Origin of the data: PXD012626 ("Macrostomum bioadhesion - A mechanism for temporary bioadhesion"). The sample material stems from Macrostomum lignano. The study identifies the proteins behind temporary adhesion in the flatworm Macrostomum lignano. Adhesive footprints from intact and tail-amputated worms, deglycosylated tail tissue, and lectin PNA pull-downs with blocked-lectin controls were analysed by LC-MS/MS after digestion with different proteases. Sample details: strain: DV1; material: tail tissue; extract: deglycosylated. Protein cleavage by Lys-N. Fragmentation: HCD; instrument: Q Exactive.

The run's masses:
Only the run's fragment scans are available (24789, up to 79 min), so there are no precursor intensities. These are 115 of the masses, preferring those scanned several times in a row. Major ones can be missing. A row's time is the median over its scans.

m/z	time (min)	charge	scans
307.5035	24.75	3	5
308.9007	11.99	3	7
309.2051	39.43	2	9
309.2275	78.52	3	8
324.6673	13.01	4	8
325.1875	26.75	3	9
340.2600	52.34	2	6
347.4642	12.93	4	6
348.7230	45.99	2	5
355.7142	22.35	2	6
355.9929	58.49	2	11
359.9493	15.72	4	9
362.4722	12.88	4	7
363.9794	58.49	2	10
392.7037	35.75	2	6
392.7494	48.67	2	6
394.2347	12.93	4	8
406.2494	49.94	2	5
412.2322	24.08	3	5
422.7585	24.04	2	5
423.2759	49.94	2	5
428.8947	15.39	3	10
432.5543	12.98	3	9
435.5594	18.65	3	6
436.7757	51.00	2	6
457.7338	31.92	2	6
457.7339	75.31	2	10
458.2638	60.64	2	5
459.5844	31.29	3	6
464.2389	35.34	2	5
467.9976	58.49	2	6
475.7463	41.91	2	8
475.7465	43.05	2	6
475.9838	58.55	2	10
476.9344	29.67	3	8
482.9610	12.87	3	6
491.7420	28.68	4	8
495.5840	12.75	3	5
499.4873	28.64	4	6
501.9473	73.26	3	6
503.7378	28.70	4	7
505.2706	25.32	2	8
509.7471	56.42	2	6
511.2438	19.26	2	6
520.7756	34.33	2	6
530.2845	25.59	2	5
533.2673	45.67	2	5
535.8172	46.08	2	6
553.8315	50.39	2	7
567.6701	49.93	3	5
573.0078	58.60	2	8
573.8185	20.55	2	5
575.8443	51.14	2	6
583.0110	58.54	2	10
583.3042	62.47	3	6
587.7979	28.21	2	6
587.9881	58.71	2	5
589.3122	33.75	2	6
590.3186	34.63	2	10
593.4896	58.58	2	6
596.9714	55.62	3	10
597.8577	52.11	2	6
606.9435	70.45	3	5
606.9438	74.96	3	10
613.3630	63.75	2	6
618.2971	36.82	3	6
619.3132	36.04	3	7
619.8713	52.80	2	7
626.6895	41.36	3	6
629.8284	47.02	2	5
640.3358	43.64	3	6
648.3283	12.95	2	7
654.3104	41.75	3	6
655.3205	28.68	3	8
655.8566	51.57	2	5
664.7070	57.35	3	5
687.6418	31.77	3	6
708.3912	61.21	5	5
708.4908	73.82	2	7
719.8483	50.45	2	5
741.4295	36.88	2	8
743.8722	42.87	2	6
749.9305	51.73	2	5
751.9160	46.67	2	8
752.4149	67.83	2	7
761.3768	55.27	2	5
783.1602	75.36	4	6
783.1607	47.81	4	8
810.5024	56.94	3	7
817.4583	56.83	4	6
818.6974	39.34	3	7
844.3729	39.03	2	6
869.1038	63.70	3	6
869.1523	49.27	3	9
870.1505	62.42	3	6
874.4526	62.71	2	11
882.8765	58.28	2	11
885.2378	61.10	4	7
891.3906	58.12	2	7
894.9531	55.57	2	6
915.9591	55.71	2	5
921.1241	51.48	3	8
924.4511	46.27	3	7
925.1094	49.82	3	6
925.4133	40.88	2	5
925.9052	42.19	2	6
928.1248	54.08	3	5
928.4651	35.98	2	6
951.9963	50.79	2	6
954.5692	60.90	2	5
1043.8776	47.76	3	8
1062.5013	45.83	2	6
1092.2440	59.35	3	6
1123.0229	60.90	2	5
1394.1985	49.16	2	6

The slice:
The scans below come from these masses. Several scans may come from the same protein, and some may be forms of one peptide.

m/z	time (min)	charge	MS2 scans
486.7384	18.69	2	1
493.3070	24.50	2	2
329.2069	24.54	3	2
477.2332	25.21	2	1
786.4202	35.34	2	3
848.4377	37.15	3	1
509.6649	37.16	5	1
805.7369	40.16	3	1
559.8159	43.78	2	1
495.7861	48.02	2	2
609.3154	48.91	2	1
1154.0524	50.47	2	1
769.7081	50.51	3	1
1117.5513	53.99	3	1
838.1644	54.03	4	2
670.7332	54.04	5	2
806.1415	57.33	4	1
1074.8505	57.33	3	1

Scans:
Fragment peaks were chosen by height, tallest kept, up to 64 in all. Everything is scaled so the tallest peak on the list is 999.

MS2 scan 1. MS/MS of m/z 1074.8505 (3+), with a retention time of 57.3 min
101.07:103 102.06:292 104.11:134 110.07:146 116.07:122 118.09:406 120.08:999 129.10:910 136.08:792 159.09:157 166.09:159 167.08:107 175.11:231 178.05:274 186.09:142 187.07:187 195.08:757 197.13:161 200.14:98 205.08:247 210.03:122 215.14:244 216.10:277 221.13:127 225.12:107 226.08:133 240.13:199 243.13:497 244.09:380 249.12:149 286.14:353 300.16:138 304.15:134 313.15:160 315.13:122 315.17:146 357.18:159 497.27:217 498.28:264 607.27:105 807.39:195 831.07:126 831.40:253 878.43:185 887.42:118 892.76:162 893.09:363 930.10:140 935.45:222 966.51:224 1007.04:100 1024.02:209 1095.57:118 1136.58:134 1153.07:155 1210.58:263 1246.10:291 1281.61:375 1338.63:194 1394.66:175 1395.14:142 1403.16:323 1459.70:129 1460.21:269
Leading candidate: KADYESQIKELEDRLLDEEDAANELEGV isolated at M+1 - confident
From: Paramyosin (A0A1I8JI03)
Annotated peaks: {"101.07": "imm Q", "102.06": "imm E", "118.09": "y1+", "136.08": "imm Y", "175.11": "y2+", "200.14": "b2+", "286.14": "y3-H2O+", "300.16": "int(LEG)", "304.15": "y3+", "315.13": "int(ANE)", "315.17": "b3+", "357.18": "int(NEL)", "607.27": "b5+", "935.45": "b8+", "966.51": "b16++", "1024.02": "b17++", "1153.07": "b19++", "1210.58": "b20++", "1246.10": "b21++", "1281.61": "b22++", "1338.63": "b23++", "1403.16": "b24++", "1459.70": "b25++", "1460.21": "b25++ iso1"}

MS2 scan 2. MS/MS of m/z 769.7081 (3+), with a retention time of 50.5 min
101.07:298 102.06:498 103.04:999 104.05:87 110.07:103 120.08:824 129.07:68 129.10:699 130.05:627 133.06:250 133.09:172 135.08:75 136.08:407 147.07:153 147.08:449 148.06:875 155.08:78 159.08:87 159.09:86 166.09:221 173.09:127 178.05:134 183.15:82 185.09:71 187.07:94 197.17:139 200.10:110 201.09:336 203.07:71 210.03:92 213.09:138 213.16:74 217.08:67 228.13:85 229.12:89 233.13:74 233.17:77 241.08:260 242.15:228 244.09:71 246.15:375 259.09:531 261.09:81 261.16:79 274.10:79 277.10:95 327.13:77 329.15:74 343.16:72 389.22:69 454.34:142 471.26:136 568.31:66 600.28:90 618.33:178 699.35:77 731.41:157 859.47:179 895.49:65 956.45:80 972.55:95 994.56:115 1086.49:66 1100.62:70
Leading candidate: KNDIFLQLQAEQDTLSDAEE - fairly confident
From: Paramyosin (A0A1I8JI03)
Annotated peaks: {"101.07": "imm Q", "102.06": "imm E", "120.08": "imm F", "130.05": "y1-H2O+", "148.06": "y1+", "259.09": "y2-H2O+", "274.10": "int(SDA)", "277.10": "y2+", "329.15": "int(QAE)", "343.16": "int(NDI)", "389.22": "int(FLQ)", "471.26": "b4+", "618.33": "b5+", "731.41": "b6+", "859.47": "b7+", "972.55": "b8+", "1100.62": "b9+"}

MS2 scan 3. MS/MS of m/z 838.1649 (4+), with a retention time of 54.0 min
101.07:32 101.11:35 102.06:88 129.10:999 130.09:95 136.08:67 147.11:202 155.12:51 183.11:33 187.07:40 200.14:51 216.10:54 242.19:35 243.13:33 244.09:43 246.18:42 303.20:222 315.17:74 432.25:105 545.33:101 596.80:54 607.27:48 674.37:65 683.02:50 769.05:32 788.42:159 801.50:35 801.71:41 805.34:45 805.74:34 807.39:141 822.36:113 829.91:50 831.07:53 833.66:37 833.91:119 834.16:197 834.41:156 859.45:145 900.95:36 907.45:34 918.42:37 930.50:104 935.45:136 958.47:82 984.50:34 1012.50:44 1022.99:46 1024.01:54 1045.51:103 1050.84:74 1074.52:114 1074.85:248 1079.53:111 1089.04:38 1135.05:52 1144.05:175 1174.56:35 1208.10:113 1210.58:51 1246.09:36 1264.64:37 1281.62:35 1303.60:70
Leading candidate: KADYESQIKELEDRLLDEEDAANELEGVK - confident
From: Paramyosin (A0A1I8JI03)
Annotated peaks: {"101.07": "imm Q", "101.11": "a1+", "102.06": "imm E", "129.10": "y1-H2O+", "130.09": "y1-NH3+", "136.08": "imm Y", "147.11": "y1+", "183.11": "b2-NH3+", "187.07": "int(AD)", "200.14": "b2+", "216.10": "int(SQ)", "242.19": "int(IK)", "243.13": "int(EL)", "244.09": "int(NE)", "246.18": "y2+", "303.20": "y3+", "315.17": "b3+", "432.25": "y4+", "545.33": "y5+", "596.80": "b10++", "607.27": "b5+", "674.37": "y6+", "683.02": "b17+++", "769.05": "b19+++", "788.42": "y7+", "805.34": "b7-NH3+", "805.74": "y21+++", "807.39": "b20+++", "822.36": "b7+", "831.07": "b21+++", "833.66": "parent-H2O++++", "833.91": "parent-NH3++++", "834.16": "parent-NH3++++ iso1", "834.41": "parent-NH3++++ iso2", "859.45": "y8+", "900.95": "y16++", "907.45": "a8+", "918.42": "b8-NH3+", "930.50": "y9+", "935.45": "b8+", "958.47": "y17++", "1012.50": "y26+++", "1022.99": "y18++", "1045.51": "y10+", "1050.84": "y27+++", "1074.52": "y28+++", "1074.85": "y28+++ iso1", "1079.53": "y19++", "1135.05": "y20-H2O++", "1144.05": "y20++", "1174.56": "y11+", "1208.10": "y21++", "1210.58": "b20++", "1246.09": "b21++", "1264.64": "y22++", "1281.62": "b22++", "1303.60": "y12+"}

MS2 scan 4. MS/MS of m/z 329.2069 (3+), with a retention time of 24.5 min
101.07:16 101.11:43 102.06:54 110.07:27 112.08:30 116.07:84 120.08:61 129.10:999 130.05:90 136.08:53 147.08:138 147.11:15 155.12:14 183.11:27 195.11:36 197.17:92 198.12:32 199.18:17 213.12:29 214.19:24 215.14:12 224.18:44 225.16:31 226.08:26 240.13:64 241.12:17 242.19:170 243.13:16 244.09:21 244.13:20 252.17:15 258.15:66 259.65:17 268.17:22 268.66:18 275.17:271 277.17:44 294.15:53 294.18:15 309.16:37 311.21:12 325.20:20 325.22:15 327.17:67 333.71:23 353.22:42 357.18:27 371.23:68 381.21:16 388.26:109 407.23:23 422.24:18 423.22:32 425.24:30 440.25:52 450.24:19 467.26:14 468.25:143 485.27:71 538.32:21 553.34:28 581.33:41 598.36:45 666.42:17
Leading candidate: KIENLIKQ - confident
From: Paramyosin (A0A1I8JI03)
Annotated peaks: {"101.07": "imm Q", "101.11": "a1+", "102.06": "imm E", "130.05": "y1-NH3+", "147.08": "y1+", "214.19": "a2+", "224.18": "b2-H2O+", "225.16": "b2-NH3+", "242.19": "b2+", "258.15": "y2-NH3+", "275.17": "y2+", "353.22": "b3-H2O+", "357.18": "int(IEN)", "371.23": "b3+", "388.26": "y3+", "467.26": "b4-H2O+", "468.25": "b4-NH3+", "485.27": "b4+", "581.33": "b5-NH3+", "598.36": "b5+"}

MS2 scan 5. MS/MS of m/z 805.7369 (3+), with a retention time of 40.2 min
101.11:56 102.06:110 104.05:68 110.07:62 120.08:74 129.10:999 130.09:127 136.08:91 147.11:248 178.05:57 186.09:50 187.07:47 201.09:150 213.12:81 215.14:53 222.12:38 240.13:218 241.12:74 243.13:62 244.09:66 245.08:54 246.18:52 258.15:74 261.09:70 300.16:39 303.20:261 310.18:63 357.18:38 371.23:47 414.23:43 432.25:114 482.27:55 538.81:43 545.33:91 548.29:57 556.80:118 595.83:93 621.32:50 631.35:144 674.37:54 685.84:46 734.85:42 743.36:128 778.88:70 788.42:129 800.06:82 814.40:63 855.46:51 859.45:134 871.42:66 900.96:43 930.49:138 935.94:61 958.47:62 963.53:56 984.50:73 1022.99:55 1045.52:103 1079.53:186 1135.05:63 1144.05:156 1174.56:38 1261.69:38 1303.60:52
Relative to scan 3, this peptide measures about 934.44 Da lighter. Recurring here: that scan's y10+, y11+, y12+, y16++, y17++, y18++, y19++ and y20++. Shifted by that mass, divided by the ion's charge: that scan's b20++ to 743.36 (b12++ here), b21++ to 778.88 (b13++ here), b22++ to 814.40 (b14++ here).
Leading candidate: KELEDRLLDEEDAANELEGVK - confident
From: Paramyosin (A0A1I8JI03)
Annotated peaks: {"101.11": "a1+", "102.06": "imm E", "129.10": "y1-H2O+", "130.09": "y1-NH3+", "147.11": "y1+", "186.09": "int(AN)", "187.07": "int(DA)", "215.14": "int(EL-CO)", "240.13": "b2-H2O+", "241.12": "b2-NH3+", "243.13": "int(EL)", "244.09": "int(NE)", "245.08": "int(ED)", "246.18": "y2+", "258.15": "b2+", "300.16": "int(LEG)", "303.20": "y3+", "357.18": "int(NEL)", "371.23": "b3+", "414.23": "y4-H2O+", "432.25": "y4+", "482.27": "b4-H2O+", "545.33": "y5+", "548.29": "b9-NH3++", "556.80": "b9++", "621.32": "b10++", "674.37": "y6+", "685.84": "b11++", "734.85": "b12-NH3++", "743.36": "b12++", "778.88": "b13++", "788.42": "y7+", "800.06": "parent-NH3+++", "814.40": "b14++", "859.45": "y8+", "871.42": "b15++", "900.96": "y16++", "930.49": "y9+", "935.94": "b16++", "958.47": "y17++", "1022.99": "y18++", "1045.52": "y10+", "1079.53": "y19++", "1135.05": "b20++", "1144.05": "y20++", "1174.56": "y11+", "1303.60": "y12+"}

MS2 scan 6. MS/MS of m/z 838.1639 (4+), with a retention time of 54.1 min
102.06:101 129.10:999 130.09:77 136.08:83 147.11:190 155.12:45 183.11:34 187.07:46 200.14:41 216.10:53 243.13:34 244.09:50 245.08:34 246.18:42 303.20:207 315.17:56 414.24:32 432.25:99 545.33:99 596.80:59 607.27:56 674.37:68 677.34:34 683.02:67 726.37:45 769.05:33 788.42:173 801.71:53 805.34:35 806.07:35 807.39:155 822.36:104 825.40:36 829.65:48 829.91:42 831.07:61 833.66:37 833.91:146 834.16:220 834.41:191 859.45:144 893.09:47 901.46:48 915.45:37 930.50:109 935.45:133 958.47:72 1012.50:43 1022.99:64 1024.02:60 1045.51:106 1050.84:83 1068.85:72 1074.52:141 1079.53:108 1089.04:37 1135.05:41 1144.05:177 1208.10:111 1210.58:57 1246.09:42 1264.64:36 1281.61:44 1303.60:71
Same precursor as scan 3 and at about the same time. Shared peaks include that scan's y18++, y19++, y20++, y21++, y22++, y26+++, y27+++ and y28+++.
Leading candidate: KADYESQIKELEDRLLDEEDAANELEGVK - confident
From: Paramyosin (A0A1I8JI03)
Annotated peaks: {"102.06": "imm E", "129.10": "y1-H2O+", "130.09": "y1-NH3+", "136.08": "imm Y", "147.11": "y1+", "183.11": "b2-NH3+", "187.07": "int(AD)", "200.14": "b2+", "216.10": "int(SQ)", "243.13": "int(EL)", "244.09": "int(NE)", "245.08": "int(ED)", "246.18": "y2+", "303.20": "y3+", "315.17": "b3+", "414.24": "y4-H2O+", "432.25": "y4+", "545.33": "y5+", "596.80": "b10++", "607.27": "b5+", "674.37": "y6+", "683.02": "b17+++", "769.05": "b19+++", "788.42": "y7+", "805.34": "b7-NH3+", "807.39": "b20+++", "822.36": "b7+", "831.07": "b21+++", "833.66": "parent-H2O++++", "833.91": "parent-NH3++++", "834.16": "parent-NH3++++ iso1", "834.41": "parent-NH3++++ iso2", "859.45": "y8+", "901.46": "b15-NH3++", "930.50": "y9+", "935.45": "b8+", "958.47": "y17++", "1012.50": "y26+++", "1022.99": "y18++", "1024.02": "b17++", "1045.51": "y10+", "1050.84": "y27+++", "1074.52": "y28+++", "1079.53": "y19++", "1135.05": "y20-H2O++", "1144.05": "y20++", "1208.10": "y21++", "1210.58": "b20++", "1246.09": "b21++", "1264.64": "y22++", "1281.61": "b22++", "1303.60": "y12+"}

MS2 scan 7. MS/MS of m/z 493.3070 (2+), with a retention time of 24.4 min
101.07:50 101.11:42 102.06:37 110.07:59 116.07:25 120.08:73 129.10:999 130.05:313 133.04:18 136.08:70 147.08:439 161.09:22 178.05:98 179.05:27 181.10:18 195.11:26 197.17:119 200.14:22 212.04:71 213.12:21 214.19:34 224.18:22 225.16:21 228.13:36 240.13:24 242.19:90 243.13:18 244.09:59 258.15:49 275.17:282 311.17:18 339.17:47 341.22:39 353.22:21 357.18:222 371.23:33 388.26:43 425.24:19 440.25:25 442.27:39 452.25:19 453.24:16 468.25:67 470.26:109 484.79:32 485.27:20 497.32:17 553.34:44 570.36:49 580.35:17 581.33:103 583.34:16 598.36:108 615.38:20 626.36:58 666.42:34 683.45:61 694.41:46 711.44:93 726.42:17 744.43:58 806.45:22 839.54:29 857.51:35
The same neutral mass as scan 4, in a different charge state and at about the same time. Recurring here: scan 4's b2+, b3+, b4+, b5+, y1+, y2+ and y3+.
Leading candidate: KIENLIKQ - confident
From: Paramyosin (A0A1I8JI03)
Annotated peaks: {"101.07": "imm Q", "101.11": "a1+", "102.06": "imm E", "130.05": "y1-NH3+", "147.08": "y1+", "200.14": "int(NL-CO)", "214.19": "a2+", "224.18": "b2-H2O+", "225.16": "b2-NH3+", "228.13": "int(NL)", "242.19": "b2+", "243.13": "int(IE)", "244.09": "int(EN)", "258.15": "y2-NH3+", "275.17": "y2+", "339.17": "int(IEN-H2O)", "341.22": "int(NLI)", "353.22": "b3-H2O+", "357.18": "int(IEN)", "371.23": "b3+", "388.26": "y3+", "468.25": "b4-NH3+", "470.26": "int(IENL)", "484.79": "parent-NH3++", "485.27": "b4+", "570.36": "a5+", "580.35": "b5-H2O+", "581.33": "b5-NH3+", "598.36": "b5+", "615.38": "y5+", "683.45": "a6+", "694.41": "b6-NH3+", "711.44": "b6+", "726.42": "y6-H2O+", "744.43": "y6+", "839.54": "b7+", "857.51": "y7+"}

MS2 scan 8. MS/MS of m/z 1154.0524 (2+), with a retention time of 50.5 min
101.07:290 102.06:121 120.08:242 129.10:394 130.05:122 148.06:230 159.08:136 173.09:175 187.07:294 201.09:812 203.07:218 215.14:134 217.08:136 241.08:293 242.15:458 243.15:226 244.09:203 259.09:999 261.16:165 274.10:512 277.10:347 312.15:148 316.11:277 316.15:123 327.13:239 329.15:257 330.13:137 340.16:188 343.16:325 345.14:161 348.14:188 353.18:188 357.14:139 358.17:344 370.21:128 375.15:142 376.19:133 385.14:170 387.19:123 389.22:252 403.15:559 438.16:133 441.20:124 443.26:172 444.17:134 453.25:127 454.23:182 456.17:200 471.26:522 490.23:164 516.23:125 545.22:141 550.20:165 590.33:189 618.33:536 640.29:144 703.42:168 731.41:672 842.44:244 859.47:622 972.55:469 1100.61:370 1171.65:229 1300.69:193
Same neutral mass as scan 2, in a different charge state and at about the same time. Recurring here: scan 2's b4+, b5+, b6+, b7+, b8+, b9+, y1+ and y2+.
Leading candidate: KNDIFLQLQAEQDTLSDAEE - confident
From: Paramyosin (A0A1I8JI03)
Annotated peaks: {"101.07": "imm Q", "102.06": "imm E", "120.08": "imm F", "130.05": "y1-H2O+", "148.06": "y1+", "159.08": "int(DA-CO)", "173.09": "int(AE-CO)", "187.07": "int(DA)", "201.09": "int(AE)", "203.07": "int(SD)", "215.14": "int(TL)", "217.08": "int(DT)", "242.15": "int(LQ)", "243.15": "b2+", "244.09": "int(QD)", "259.09": "y2-H2O+", "261.16": "int(IF)", "274.10": "int(SDA)", "277.10": "y2+", "316.11": "int(DAE)", "316.15": "int(LSD)", "327.13": "int(QDT-H2O)", "329.15": "int(QAE)", "330.13": "y3-H2O+", "340.16": "b3-H2O+", "343.16": "int(NDI)", "345.14": "int(QDT)", "348.14": "y3+", "358.17": "b3+", "370.21": "int(QLQ)", "376.19": "int(DIF)", "387.19": "int(LSDA)", "389.22": "int(FLQ)", "403.15": "int(SDAE)", "443.26": "a4+", "444.17": "int(AEQD)", "453.25": "b4-H2O+", "454.23": "b4-NH3+", "471.26": "b4+", "490.23": "int(NDIF)", "550.20": "y5+", "590.33": "a5+", "618.33": "b5+", "703.42": "a6+", "731.41": "b6+", "842.44": "b7-NH3+", "859.47": "b7+", "972.55": "b8+", "1100.61": "b9+", "1171.65": "b10+", "1300.69": "b11+"}

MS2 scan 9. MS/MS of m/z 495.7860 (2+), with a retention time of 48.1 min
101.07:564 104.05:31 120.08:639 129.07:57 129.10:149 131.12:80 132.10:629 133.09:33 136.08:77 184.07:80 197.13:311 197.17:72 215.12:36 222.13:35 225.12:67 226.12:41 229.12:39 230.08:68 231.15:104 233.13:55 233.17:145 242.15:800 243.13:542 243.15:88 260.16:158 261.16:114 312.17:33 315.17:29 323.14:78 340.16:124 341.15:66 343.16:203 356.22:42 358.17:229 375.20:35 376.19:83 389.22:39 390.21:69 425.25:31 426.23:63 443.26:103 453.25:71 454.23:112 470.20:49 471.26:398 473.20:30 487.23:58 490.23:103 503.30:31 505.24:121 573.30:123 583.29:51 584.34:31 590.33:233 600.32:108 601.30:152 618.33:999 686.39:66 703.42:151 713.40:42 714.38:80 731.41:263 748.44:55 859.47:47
Relative to scan 8, the neutral mass is about 1316.53 Da lighter. Recurring here: that scan's b2+, b3+, b4+, b5+, b6+ and b7+.
Leading candidate: KNDIFLQL - confident
From: Paramyosin (A0A1I8JI03)
Annotated peaks: {"101.07": "imm Q", "120.08": "imm F", "132.10": "y1+", "226.12": "b2-NH3+", "229.12": "int(DI)", "230.08": "int(ND)", "233.17": "int(IF-CO)", "242.15": "y2-H2O+", "243.13": "y2-NH3+", "243.15": "b2+", "260.16": "y2+", "261.16": "int(IF)", "340.16": "b3-H2O+", "341.15": "b3-NH3+", "343.16": "int(NDI)", "356.22": "y3-NH3+", "358.17": "b3+", "376.19": "int(DIF)", "389.22": "int(FLQ)", "443.26": "a4+", "453.25": "b4-H2O+", "454.23": "b4-NH3+", "471.26": "b4+", "490.23": "int(NDIF)", "590.33": "a5+", "600.32": "b5-H2O+", "601.30": "b5-NH3+", "618.33": "b5+", "703.42": "a6+", "713.40": "b6-H2O+", "714.38": "b6-NH3+", "731.41": "b6+", "859.47": "b7+"}

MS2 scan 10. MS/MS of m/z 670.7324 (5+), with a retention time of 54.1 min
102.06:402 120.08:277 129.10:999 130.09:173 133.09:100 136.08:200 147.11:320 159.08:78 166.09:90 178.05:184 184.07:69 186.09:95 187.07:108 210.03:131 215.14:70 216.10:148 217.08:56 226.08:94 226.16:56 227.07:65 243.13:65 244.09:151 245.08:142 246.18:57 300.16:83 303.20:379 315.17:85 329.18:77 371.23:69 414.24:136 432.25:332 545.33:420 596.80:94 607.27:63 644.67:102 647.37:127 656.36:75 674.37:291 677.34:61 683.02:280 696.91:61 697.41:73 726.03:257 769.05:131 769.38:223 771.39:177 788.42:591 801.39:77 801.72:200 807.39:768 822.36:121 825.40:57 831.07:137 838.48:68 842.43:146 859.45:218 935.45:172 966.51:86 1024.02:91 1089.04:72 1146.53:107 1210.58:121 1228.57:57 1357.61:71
The same neutral mass as scan 6, at another charge and at about the same time. Shared peaks include scan 6's y1+, y2+, y3+, y4+, y5+, y6+, y7+ and y8+.
Leading candidate: KADYESQIKELEDRLLDEEDAANELEGVK - confident
From: Paramyosin (A0A1I8JI03)
Annotated peaks: {"102.06": "imm E", "129.10": "y1-H2O+", "130.09": "y1-NH3+", "136.08": "imm Y", "147.11": "y1+", "159.08": "int(AD-CO)", "186.09": "int(AN)", "187.07": "int(AD)", "215.14": "int(EL-CO)", "216.10": "int(SQ)", "217.08": "int(ES)", "226.08": "int(NE-H2O)", "227.07": "int(ED-H2O)", "243.13": "int(EL)", "244.09": "int(NE)", "245.08": "int(ED)", "246.18": "y2+", "300.16": "int(LEG)", "303.20": "y3+", "315.17": "b3+", "329.18": "int(SQI)", "371.23": "int(IKE)", "414.24": "y4-H2O+", "432.25": "y4+", "545.33": "y5+", "596.80": "b10++", "607.27": "b5+", "644.67": "b16+++", "656.36": "y6-H2O+", "674.37": "y6+", "683.02": "b17+++", "726.03": "b18+++", "769.05": "b19+++", "769.38": "b19+++ iso1", "771.39": "y7-NH3+", "788.42": "y7+", "807.39": "b20+++", "822.36": "b7+", "831.07": "b21+++", "842.43": "y8-NH3+", "859.45": "y8+", "935.45": "b8+", "966.51": "b16++", "1024.02": "b17++", "1210.58": "b20++"}

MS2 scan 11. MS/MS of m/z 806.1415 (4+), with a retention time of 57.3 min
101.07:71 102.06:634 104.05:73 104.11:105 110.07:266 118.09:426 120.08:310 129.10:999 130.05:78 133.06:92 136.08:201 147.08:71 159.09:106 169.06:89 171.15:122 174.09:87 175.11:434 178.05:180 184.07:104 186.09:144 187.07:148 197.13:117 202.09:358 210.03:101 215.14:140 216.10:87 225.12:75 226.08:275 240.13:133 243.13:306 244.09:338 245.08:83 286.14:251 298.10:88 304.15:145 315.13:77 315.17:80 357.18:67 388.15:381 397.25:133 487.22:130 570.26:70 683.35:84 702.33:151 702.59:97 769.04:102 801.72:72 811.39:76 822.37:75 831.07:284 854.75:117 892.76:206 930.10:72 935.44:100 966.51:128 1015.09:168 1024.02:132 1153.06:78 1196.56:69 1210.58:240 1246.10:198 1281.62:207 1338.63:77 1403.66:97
Compared with scan 10, the neutral mass is about 128.09 Da lighter. The peaks in common include that scan's b3+, b7+, b8+, b16++, b17++, b19+++, b20++ and b21+++. Shifted by that mass: that scan's y3+ to 175.11 (y2+ here), y4+ to 304.15 (y3+ here).
Leading candidate: KADYESQIKELEDRLLDEEDAANELEGV - fairly confident
From: Paramyosin (A0A1I8JI03)
Annotated peaks: {"101.07": "imm Q", "102.06": "imm E", "118.09": "y1+", "136.08": "imm Y", "175.11": "y2+", "286.14": "y3-H2O+", "304.15": "y3+", "315.13": "int(ANE)", "315.17": "b3+", "357.18": "int(NEL)", "769.04": "b19+++", "822.37": "b7+", "831.07": "b21+++", "854.75": "b22+++", "892.76": "b23+++", "935.44": "b8+", "966.51": "b16++", "1024.02": "b17++", "1153.06": "b19++", "1210.58": "b20++", "1246.10": "b21++", "1281.62": "b22++", "1338.63": "b23++"}

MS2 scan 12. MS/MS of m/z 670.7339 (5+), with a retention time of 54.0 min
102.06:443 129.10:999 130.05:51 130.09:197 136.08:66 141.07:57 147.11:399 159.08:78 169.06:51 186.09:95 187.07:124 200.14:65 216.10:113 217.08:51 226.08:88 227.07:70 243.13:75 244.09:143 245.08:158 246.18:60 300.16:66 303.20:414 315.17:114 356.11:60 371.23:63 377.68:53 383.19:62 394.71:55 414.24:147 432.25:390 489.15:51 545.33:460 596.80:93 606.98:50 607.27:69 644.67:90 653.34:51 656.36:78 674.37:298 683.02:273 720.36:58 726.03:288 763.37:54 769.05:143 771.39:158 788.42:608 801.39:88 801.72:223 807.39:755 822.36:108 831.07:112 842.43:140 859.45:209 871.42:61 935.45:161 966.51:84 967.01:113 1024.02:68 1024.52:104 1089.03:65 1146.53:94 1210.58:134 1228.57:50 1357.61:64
The same neutral mass as scan 3, in a different charge state and at about the same time. Shared peaks include that scan's y1+, y2+, y3+, y4+, y5+, y6+, y7+ and y8+.
Leading candidate: KADYESQIKELEDRLLDEEDAANELEGVK - confident
From: Paramyosin (A0A1I8JI03)
Annotated peaks: {"102.06": "imm E", "129.10": "y1-H2O+", "130.09": "y1-NH3+", "136.08": "imm Y", "147.11": "y1+", "159.08": "int(AD-CO)", "186.09": "int(AN)", "187.07": "int(AD)", "200.14": "b2+", "216.10": "int(SQ)", "217.08": "int(ES)", "226.08": "int(NE-H2O)", "227.07": "int(ED-H2O)", "243.13": "int(EL)", "244.09": "int(NE)", "245.08": "int(ED)", "246.18": "y2+", "300.16": "int(LEG)", "303.20": "y3+", "315.17": "b3+", "371.23": "int(IKE)", "394.71": "y7++", "414.24": "y4-H2O+", "432.25": "y4+", "489.15": "int(DEED)", "545.33": "y5+", "596.80": "b10++", "606.98": "b15+++", "607.27": "b5+", "644.67": "b16+++", "653.34": "b11++", "656.36": "y6-H2O+", "674.37": "y6+", "683.02": "b17+++", "726.03": "b18+++", "769.05": "b19+++", "771.39": "y7-NH3+", "788.42": "y7+", "807.39": "b20+++", "822.36": "b7+", "831.07": "b21+++", "842.43": "y8-NH3+", "859.45": "y8+", "935.45": "b8+", "966.51": "b16++", "967.01": "b16++ iso1", "1024.02": "b17++", "1024.52": "b17++ iso1", "1210.58": "b20++"}

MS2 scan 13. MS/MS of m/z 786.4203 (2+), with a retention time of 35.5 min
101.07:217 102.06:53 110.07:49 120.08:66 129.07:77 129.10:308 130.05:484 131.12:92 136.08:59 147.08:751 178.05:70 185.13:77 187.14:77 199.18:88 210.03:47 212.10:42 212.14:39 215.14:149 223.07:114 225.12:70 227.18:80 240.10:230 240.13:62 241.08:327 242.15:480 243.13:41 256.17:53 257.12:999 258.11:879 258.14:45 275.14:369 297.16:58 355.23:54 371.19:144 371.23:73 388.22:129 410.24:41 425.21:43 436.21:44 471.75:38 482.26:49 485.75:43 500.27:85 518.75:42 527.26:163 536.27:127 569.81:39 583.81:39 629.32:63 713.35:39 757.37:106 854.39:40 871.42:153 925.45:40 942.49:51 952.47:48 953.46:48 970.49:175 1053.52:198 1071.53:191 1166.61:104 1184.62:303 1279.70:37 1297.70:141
Leading candidate: KELEEQNVTLLQQ - confident
From: Paramyosin (A0A1I8JI03)
Annotated peaks: {"101.07": "imm Q", "102.06": "imm E", "129.07": "y1-H2O+", "130.05": "y1-NH3+", "147.08": "y1+", "187.14": "int(TL-CO)", "199.18": "int(LL-CO)", "215.14": "int(TL)", "225.12": "int(EL-H2O)", "227.18": "int(LL)", "240.13": "b2-H2O+", "242.15": "int(LQ)", "243.13": "int(EL)", "257.12": "y2-H2O+", "258.11": "y2-NH3+", "258.14": "b2+", "275.14": "y2+", "355.23": "int(LLQ)", "371.19": "y3-NH3+", "371.23": "b3+", "388.22": "y3+", "436.21": "b7++", "482.26": "b4-H2O+", "485.75": "b8++", "500.27": "b4+", "527.26": "b9-H2O++", "536.27": "b9++", "583.81": "b10-H2O++", "629.32": "b5+", "757.37": "b6+", "854.39": "b7-NH3+", "871.42": "b7+", "942.49": "a8+", "952.47": "b8-H2O+", "953.46": "b8-NH3+", "970.49": "b8+", "1053.52": "b9-H2O+", "1071.53": "b9+", "1166.61": "b10-H2O+", "1184.62": "b10+", "1279.70": "b11-H2O+", "1297.70": "b11+"}

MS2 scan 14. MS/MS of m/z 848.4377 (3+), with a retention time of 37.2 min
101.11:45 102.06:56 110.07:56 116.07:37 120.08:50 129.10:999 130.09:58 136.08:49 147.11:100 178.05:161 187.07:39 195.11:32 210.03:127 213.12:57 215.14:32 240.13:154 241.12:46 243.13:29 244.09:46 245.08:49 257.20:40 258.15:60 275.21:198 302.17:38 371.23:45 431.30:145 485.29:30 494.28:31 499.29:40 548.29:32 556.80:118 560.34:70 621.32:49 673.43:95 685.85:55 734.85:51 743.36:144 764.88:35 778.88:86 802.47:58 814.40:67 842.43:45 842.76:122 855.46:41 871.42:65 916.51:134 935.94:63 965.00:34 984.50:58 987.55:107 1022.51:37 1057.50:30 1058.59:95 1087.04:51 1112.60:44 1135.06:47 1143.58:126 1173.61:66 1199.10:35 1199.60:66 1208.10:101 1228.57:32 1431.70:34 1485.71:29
Against scan 5, this peptide measures about 128.10 Da heavier. The peaks in common include that scan's b10++, b11++, b12++, b13++, b14++, b15++, b16++ and y1+. Moved by the same mass, divided by the ion's charge: that scan's b20++ to 1199.10 (b21++ here), y3+ to 431.30 (y4+ here), y4+ to 560.34 (y5+ here), y5+ to 673.43 (y6+ here), y6+ to 802.47 (y7+ here).
Leading candidate: KELEDRLLDEEDAANELEGVKK - confident
From: Paramyosin (A0A1I8JI03)
Annotated peaks: {"101.11": "a1+", "102.06": "imm E", "129.10": "y1-H2O+", "130.09": "y1-NH3+", "147.11": "y1+", "187.07": "int(DA)", "215.14": "int(EL-CO)", "240.13": "b2-H2O+", "241.12": "b2-NH3+", "243.13": "int(EL)", "244.09": "int(NE)", "245.08": "int(ED)", "257.20": "y2-H2O+", "258.15": "b2+", "275.21": "y2+", "371.23": "b3+", "431.30": "y4+", "494.28": "y9++", "499.29": "b8++", "548.29": "b9-NH3++", "556.80": "b9++", "560.34": "y5+", "621.32": "b10++", "673.43": "y6+", "685.85": "b11++", "734.85": "b12-NH3++", "743.36": "b12++", "778.88": "b13++", "802.47": "y7+", "814.40": "b14++", "842.43": "parent-H2O+++", "842.76": "parent-NH3+++", "871.42": "b15++", "916.51": "y8+", "935.94": "b16++", "965.00": "y17++", "987.55": "y9+", "1022.51": "y18++", "1058.59": "y10+", "1087.04": "y19++", "1112.60": "b9+", "1143.58": "y20++", "1173.61": "y11+", "1199.10": "b21++", "1199.60": "y21-NH3++", "1208.10": "y21++", "1431.70": "y13+", "1485.71": "b12+"}

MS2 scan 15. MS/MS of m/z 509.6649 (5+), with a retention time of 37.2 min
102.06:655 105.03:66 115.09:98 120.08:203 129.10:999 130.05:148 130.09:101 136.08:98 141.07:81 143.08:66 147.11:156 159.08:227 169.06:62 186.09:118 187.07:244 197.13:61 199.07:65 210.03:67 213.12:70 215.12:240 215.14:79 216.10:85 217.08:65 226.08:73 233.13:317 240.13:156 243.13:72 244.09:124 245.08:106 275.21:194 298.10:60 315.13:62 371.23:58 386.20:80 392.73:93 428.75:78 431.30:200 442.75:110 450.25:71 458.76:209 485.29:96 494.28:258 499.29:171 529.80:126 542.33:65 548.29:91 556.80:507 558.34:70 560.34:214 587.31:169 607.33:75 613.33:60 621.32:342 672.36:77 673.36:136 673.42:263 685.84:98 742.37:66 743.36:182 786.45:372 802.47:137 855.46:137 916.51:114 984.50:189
Leading candidate: KELEDRLLDEEDAANELEGVKK isolated at M+1 - confident
From: Paramyosin (A0A1I8JI03)
Annotated peaks: {"102.06": "imm E", "115.09": "int(AA-CO)", "129.10": "y1-H2O+", "130.09": "y1-NH3+", "143.08": "int(AA)", "147.11": "y1+", "159.08": "int(DA-CO)", "186.09": "int(AN)", "187.07": "int(DA)", "215.14": "int(EL-CO)", "216.10": "int(NE-CO)", "217.08": "int(ED-CO)", "226.08": "int(NE-H2O)", "240.13": "b2-H2O+", "243.13": "int(EL)", "244.09": "int(NE)", "245.08": "int(ED)", "275.21": "y2+", "315.13": "int(ANE)", "371.23": "b3+", "386.20": "b6++", "392.73": "y7-H2O++", "431.30": "y4+", "442.75": "b7++", "450.25": "y8-NH3++", "458.76": "y8++", "494.28": "y9++", "499.29": "b8++", "529.80": "y10++", "542.33": "y5-H2O+", "548.29": "b9-NH3++", "556.80": "b9++", "560.34": "y5+", "587.31": "y11++", "621.32": "b10++", "673.42": "y6+", "685.84": "b11++", "743.36": "b12++", "802.47": "y7+", "916.51": "y8+"}

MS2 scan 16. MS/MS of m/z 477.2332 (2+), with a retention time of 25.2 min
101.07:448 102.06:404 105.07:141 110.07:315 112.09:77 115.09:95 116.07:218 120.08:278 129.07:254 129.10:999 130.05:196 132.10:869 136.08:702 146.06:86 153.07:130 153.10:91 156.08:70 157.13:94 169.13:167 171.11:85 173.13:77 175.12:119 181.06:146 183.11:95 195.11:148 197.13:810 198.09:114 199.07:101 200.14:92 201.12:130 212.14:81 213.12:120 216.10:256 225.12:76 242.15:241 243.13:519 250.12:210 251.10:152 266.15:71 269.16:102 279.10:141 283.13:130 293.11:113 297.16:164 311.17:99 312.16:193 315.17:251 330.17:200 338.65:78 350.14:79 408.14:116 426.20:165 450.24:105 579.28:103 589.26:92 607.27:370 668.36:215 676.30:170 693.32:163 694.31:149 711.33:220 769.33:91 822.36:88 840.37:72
Relative to scan 10, the neutral mass is about 2396.17 Da lighter. The peaks in common include that scan's b3+, b5+ and b7+.
Leading candidate: KADYESQI - confident
From: Paramyosin (A0A1I8JI03)
Annotated peaks: {"101.07": "imm Q", "102.06": "imm E", "132.10": "y1+", "136.08": "imm Y", "183.11": "b2-NH3+", "200.14": "b2+", "242.15": "y2-H2O+", "243.13": "y2-NH3+", "297.16": "b3-H2O+", "315.17": "b3+", "330.17": "y3-NH3+", "338.65": "b6-H2O++", "350.14": "int(ADY)", "408.14": "int(DYE)", "579.28": "a5+", "589.26": "b5-H2O+", "607.27": "b5+", "676.30": "b6-H2O+", "694.31": "b6+", "822.36": "b7+"}

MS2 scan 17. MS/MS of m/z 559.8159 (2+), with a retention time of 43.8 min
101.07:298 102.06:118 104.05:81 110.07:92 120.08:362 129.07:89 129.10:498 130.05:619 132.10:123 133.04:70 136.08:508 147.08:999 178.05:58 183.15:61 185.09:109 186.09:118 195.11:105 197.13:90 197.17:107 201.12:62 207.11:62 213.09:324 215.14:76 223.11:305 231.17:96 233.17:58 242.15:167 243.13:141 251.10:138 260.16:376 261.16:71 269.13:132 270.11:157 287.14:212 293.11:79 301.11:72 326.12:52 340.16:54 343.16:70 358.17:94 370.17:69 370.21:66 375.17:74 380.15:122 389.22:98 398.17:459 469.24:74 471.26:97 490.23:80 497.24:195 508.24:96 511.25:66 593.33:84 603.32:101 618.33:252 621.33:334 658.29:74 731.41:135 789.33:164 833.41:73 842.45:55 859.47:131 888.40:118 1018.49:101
Relative to scan 9, this peptide measures about 128.06 Da heavier. The peaks in common include that scan's b3+, b4+, b5+, b6+ and b7+. Shifted by that mass: that scan's y1+ to 260.16 (y2+ here).
Leading candidate: KNDIFLQLQ - confident
From: Paramyosin (A0A1I8JI03)
Annotated peaks: {"101.07": "imm Q", "120.08": "imm F", "129.07": "y1-H2O+", "130.05": "y1-NH3+", "147.08": "y1+", "242.15": "y2-H2O+", "243.13": "y2-NH3+", "260.16": "y2+", "340.16": "b3-H2O+", "343.16": "int(NDI)", "358.17": "b3+", "370.21": "y3-H2O+", "389.22": "int(FLQ)", "471.26": "b4+", "490.23": "int(NDIF)", "618.33": "b5+", "731.41": "b6+", "842.45": "b7-NH3+", "859.47": "b7+"}

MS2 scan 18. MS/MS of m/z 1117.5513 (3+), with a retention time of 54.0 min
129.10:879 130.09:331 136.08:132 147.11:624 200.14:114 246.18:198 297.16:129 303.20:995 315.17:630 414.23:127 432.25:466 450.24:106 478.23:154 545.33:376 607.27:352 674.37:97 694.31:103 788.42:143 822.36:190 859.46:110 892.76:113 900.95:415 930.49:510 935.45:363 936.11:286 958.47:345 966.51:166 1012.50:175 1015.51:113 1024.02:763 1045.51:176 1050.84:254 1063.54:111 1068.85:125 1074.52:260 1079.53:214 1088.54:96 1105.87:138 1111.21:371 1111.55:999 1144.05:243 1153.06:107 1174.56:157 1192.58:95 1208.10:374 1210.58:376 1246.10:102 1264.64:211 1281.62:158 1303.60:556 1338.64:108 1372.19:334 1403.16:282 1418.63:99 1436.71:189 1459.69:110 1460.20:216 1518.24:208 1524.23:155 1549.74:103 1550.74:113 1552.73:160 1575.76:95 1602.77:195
Leading candidate: KADYESQIKELEDRLLDEEDAANELEGVK isolated at M+1 - confident
From: Paramyosin (A0A1I8JI03)
Annotated peaks: {"129.10": "y1-H2O+", "130.09": "y1-NH3+", "136.08": "imm Y", "147.11": "y1+", "200.14": "b2+", "246.18": "y2+", "297.16": "b3-H2O+", "303.20": "y3+", "315.17": "b3+", "414.23": "y4-H2O+", "432.25": "y4+", "450.24": "a4+", "478.23": "b4+", "545.33": "y5+", "607.27": "b5+", "674.37": "y6+", "694.31": "b6+", "788.42": "y7+", "822.36": "b7+", "859.46": "y8+", "900.95": "y16++", "930.49": "y9+", "935.45": "b8+", "958.47": "y17++", "966.51": "b16++", "1012.50": "y26+++", "1015.51": "b17-NH3++", "1024.02": "b17++", "1045.51": "y10+", "1050.84": "y27+++", "1063.54": "b9+", "1074.52": "y28+++", "1079.53": "y19++", "1088.54": "b18++", "1111.21": "parent-H2O+++", "1111.55": "parent-NH3+++", "1144.05": "y20++", "1153.06": "b19++", "1174.56": "y11+", "1192.58": "b10+", "1208.10": "y21++", "1210.58": "b20++", "1246.10": "b21++", "1264.64": "y22++", "1281.62": "b22++", "1303.60": "y12+", "1338.64": "b23++", "1372.19": "y24++", "1403.16": "b24++", "1418.63": "y13+", "1436.71": "y25++", "1459.69": "b25++", "1460.20": "b25++ iso1", "1518.24": "y26++", "1524.23": "b26++", "1549.74": "b13+", "1550.74": "b13+ iso1", "1552.73": "b27++", "1575.76": "y27++", "1602.77": "y28-NH3++"}

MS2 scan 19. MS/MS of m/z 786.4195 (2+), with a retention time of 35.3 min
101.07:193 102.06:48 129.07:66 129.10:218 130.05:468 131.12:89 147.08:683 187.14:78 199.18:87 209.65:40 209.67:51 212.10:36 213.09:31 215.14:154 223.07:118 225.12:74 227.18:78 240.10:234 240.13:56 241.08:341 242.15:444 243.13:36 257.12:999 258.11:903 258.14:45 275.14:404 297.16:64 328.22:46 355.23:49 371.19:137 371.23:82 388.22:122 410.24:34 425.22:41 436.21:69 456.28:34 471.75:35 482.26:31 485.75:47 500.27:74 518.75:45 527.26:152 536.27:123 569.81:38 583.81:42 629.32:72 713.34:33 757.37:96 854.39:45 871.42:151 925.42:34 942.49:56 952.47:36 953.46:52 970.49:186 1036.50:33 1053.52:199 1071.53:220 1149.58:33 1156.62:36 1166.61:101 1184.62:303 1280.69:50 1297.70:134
The same precursor as scan 13 and at about the same time. Shared peaks include that scan's b8++, b9+, b9++, b10+, b11+, y1+, y2+ and y3+.
Leading candidate: KELEEQNVTLLQQ - confident
From: Paramyosin (A0A1I8JI03)
Annotated peaks: {"101.07": "imm Q", "102.06": "imm E", "129.07": "y1-H2O+", "130.05": "y1-NH3+", "147.08": "y1+", "187.14": "int(TL-CO)", "199.18": "int(LL-CO)", "215.14": "int(TL)", "225.12": "int(EL-H2O)", "227.18": "int(LL)", "240.13": "b2-H2O+", "242.15": "int(LQ)", "243.13": "int(EL)", "257.12": "y2-H2O+", "258.11": "y2-NH3+", "258.14": "b2+", "275.14": "y2+", "328.22": "int(TLL)", "355.23": "int(LLQ)", "371.19": "y3-NH3+", "371.23": "b3+", "388.22": "y3+", "436.21": "b7++", "456.28": "int(TLLQ)", "482.26": "b4-H2O+", "485.75": "b8++", "500.27": "b4+", "527.26": "b9-H2O++", "536.27": "b9++", "583.81": "b10-H2O++", "629.32": "b5+", "757.37": "b6+", "854.39": "b7-NH3+", "871.42": "b7+", "942.49": "a8+", "952.47": "b8-H2O+", "953.46": "b8-NH3+", "970.49": "b8+", "1053.52": "b9-H2O+", "1071.53": "b9+", "1156.62": "a10+", "1166.61": "b10-H2O+", "1184.62": "b10+", "1280.69": "b11-NH3+", "1297.70": "b11+"}

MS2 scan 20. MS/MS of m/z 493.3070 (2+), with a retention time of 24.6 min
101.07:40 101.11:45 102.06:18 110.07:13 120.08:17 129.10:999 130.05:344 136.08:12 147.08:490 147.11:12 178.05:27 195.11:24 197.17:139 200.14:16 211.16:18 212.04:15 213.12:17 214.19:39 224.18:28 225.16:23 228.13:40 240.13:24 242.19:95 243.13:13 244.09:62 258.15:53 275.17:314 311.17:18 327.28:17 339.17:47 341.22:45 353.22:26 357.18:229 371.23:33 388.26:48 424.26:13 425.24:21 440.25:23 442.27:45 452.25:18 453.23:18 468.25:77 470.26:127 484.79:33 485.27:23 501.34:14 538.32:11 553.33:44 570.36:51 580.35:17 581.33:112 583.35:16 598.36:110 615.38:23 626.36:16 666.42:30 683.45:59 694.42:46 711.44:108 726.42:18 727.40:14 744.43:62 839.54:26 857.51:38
The same precursor as scan 7 and at about the same time. Recurring here: that scan's b6+, b7+, y1+, y2+, y3+, y5+, y6+ and y7+.
Leading candidate: KIENLIKQ - confident
From: Paramyosin (A0A1I8JI03)
Annotated peaks: {"101.07": "imm Q", "101.11": "a1+", "102.06": "imm E", "130.05": "y1-NH3+", "147.08": "y1+", "200.14": "int(NL-CO)", "214.19": "a2+", "224.18": "b2-H2O+", "225.16": "b2-NH3+", "228.13": "int(NL)", "242.19": "b2+", "243.13": "int(IE)", "244.09": "int(EN)", "258.15": "y2-NH3+", "275.17": "y2+", "339.17": "int(IEN-H2O)", "341.22": "int(NLI)", "353.22": "b3-H2O+", "357.18": "int(IEN)", "371.23": "b3+", "388.26": "y3+", "468.25": "b4-NH3+", "470.26": "int(IENL)", "484.79": "parent-NH3++", "501.34": "y4+", "570.36": "a5+", "580.35": "b5-H2O+", "581.33": "b5-NH3+", "598.36": "b5+", "615.38": "y5+", "683.45": "a6+", "694.42": "b6-NH3+", "711.44": "b6+", "726.42": "y6-H2O+", "727.40": "y6-NH3+", "744.43": "y6+", "839.54": "b7+", "857.51": "y7+"}

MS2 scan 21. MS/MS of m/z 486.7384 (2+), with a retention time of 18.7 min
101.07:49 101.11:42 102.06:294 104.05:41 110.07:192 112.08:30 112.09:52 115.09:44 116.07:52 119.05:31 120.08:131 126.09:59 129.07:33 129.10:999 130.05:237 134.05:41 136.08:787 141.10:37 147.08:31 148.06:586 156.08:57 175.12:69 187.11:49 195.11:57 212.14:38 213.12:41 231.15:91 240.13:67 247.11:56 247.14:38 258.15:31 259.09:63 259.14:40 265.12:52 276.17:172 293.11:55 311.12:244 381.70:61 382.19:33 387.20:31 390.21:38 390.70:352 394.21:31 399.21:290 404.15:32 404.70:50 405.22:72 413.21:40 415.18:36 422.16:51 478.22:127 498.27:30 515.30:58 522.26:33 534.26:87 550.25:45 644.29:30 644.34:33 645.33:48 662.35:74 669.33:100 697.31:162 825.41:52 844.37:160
Leading candidate: KFKEEYE - fairly confident
From: Paramyosin (A0A1I8JI03)
Annotated peaks: {"101.11": "a1+", "102.06": "imm E", "120.08": "imm F", "130.05": "y1-H2O+", "136.08": "imm Y", "148.06": "y1+", "240.13": "int(KE-H2O)", "258.15": "int(KE)", "259.09": "int(EE)", "259.14": "b2-NH3+", "276.17": "b2+", "293.11": "y2-H2O+", "311.12": "y2+", "387.20": "int(FKE-H2O)", "404.70": "b6-NH3++", "405.22": "int(FKE)", "413.21": "b6++", "422.16": "y3-H2O+", "478.22": "parent-NH3++", "515.30": "b4-H2O+", "534.26": "int(FKEE)", "550.25": "int(KEEY)", "644.34": "b5-H2O+", "645.33": "b5-NH3+", "662.35": "b5+", "697.31": "y5+", "825.41": "b6+", "844.37": "y6+"}

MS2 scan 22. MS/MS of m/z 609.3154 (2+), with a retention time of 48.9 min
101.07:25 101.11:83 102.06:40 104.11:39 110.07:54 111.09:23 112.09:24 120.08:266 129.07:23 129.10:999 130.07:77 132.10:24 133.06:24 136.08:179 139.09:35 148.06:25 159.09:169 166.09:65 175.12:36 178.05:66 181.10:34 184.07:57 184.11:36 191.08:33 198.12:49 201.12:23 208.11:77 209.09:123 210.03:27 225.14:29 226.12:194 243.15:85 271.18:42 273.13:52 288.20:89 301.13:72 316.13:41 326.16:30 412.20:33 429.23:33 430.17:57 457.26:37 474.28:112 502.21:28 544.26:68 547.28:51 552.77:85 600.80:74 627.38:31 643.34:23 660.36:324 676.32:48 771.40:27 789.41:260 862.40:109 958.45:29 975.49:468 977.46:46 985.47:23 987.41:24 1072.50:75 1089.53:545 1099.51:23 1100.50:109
Leading candidate: KNWEWWRL - confident
From: Paramyosin (A0A1I8JI03)
Annotated peaks: {"101.11": "a1+", "102.06": "imm E", "112.09": "imm R-NH3", "132.10": "y1+", "159.09": "imm W", "225.14": "b2-H2O+", "226.12": "b2-NH3+", "243.15": "b2+", "271.18": "y2-NH3+", "273.13": "int(NW-CO)", "288.20": "y2+", "301.13": "int(NW)", "316.13": "int(WE)", "412.20": "b3-NH3+", "429.23": "b3+", "430.17": "int(NWE)", "457.26": "y3-NH3+", "474.28": "y3+", "502.21": "int(WEW)", "600.80": "parent-NH3++", "643.34": "y4-NH3+", "660.36": "y4+", "771.40": "y5-H2O+", "789.41": "y5+", "975.49": "y6+", "1072.50": "y7-NH3+", "1089.53": "y7+"}

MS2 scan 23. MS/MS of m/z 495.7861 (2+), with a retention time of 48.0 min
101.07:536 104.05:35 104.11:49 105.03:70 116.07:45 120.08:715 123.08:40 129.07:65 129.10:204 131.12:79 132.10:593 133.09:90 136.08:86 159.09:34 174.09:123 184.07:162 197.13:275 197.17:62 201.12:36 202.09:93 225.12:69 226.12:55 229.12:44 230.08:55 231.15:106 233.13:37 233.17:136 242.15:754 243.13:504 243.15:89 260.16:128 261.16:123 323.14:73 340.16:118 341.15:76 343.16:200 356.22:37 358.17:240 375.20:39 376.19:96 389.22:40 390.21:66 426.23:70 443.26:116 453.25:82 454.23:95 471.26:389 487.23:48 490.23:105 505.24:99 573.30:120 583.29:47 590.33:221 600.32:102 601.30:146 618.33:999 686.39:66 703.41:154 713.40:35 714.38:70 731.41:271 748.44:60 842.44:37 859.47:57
Same precursor as scan 9 and at about the same time. Recurring here: scan 9's b2+, b3+, b4+, b5+, b6+, b7+, y1+ and y2+.
Leading candidate: KNDIFLQL - confident
From: Paramyosin (A0A1I8JI03)
Annotated peaks: {"101.07": "imm Q", "120.08": "imm F", "132.10": "y1+", "201.12": "int(DI-CO)", "226.12": "b2-NH3+", "229.12": "int(DI)", "230.08": "int(ND)", "233.17": "int(IF-CO)", "242.15": "y2-H2O+", "243.13": "y2-NH3+", "243.15": "b2+", "260.16": "y2+", "261.16": "int(IF)", "340.16": "b3-H2O+", "341.15": "b3-NH3+", "343.16": "int(NDI)", "356.22": "y3-NH3+", "358.17": "b3+", "376.19": "int(DIF)", "389.22": "int(FLQ)", "443.26": "a4+", "453.25": "b4-H2O+", "454.23": "b4-NH3+", "471.26": "b4+", "490.23": "int(NDIF)", "590.33": "a5+", "600.32": "b5-H2O+", "601.30": "b5-NH3+", "618.33": "b5+", "703.41": "a6+", "713.40": "b6-H2O+", "714.38": "b6-NH3+", "731.41": "b6+", "842.44": "b7-NH3+", "859.47": "b7+"}

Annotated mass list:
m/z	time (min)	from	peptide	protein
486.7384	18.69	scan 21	KFKEEYE	Paramyosin (A0A1I8JI03)
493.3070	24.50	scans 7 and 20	KIENLIKQ	Paramyosin (A0A1I8JI03)
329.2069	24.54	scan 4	KIENLIKQ	Paramyosin (A0A1I8JI03)
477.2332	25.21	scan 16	KADYESQI	Paramyosin (A0A1I8JI03)
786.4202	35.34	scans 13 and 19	KELEEQNVTLLQQ	Paramyosin (A0A1I8JI03)
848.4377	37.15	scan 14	KELEDRLLDEEDAANELEGVKK	Paramyosin (A0A1I8JI03)
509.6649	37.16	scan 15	KELEDRLLDEEDAANELEGVKK isolated at M+1	Paramyosin (A0A1I8JI03)
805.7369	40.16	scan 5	KELEDRLLDEEDAANELEGVK	Paramyosin (A0A1I8JI03)
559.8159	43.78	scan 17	KNDIFLQLQ	Paramyosin (A0A1I8JI03)
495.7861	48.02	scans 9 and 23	KNDIFLQL	Paramyosin (A0A1I8JI03)
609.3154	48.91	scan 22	KNWEWWRL	Paramyosin (A0A1I8JI03)
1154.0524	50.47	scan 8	KNDIFLQLQAEQDTLSDAEE	Paramyosin (A0A1I8JI03)
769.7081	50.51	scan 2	KNDIFLQLQAEQDTLSDAEE	Paramyosin (A0A1I8JI03)
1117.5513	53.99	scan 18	KADYESQIKELEDRLLDEEDAANELEGVK isolated at M+1	Paramyosin (A0A1I8JI03)
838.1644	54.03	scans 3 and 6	KADYESQIKELEDRLLDEEDAANELEGVK	Paramyosin (A0A1I8JI03)
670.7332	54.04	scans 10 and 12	KADYESQIKELEDRLLDEEDAANELEGVK	Paramyosin (A0A1I8JI03)
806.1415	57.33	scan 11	KADYESQIKELEDRLLDEEDAANELEGV	Paramyosin (A0A1I8JI03)
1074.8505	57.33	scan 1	KADYESQIKELEDRLLDEEDAANELEGV isolated at M+1	Paramyosin (A0A1I8JI03)

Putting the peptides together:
- Scans 1, 2, 3, 4, 5, 6, 7, 8, 9, 10, 11, 12, 13, 14, 15, 16, 17, 18, 19, 20, 21, 22 and 23: 12 peptides of Paramyosin (A0A1I8JI03). These scans cover residues 851-858, 884-890 and 897-967 of its 1988 residues.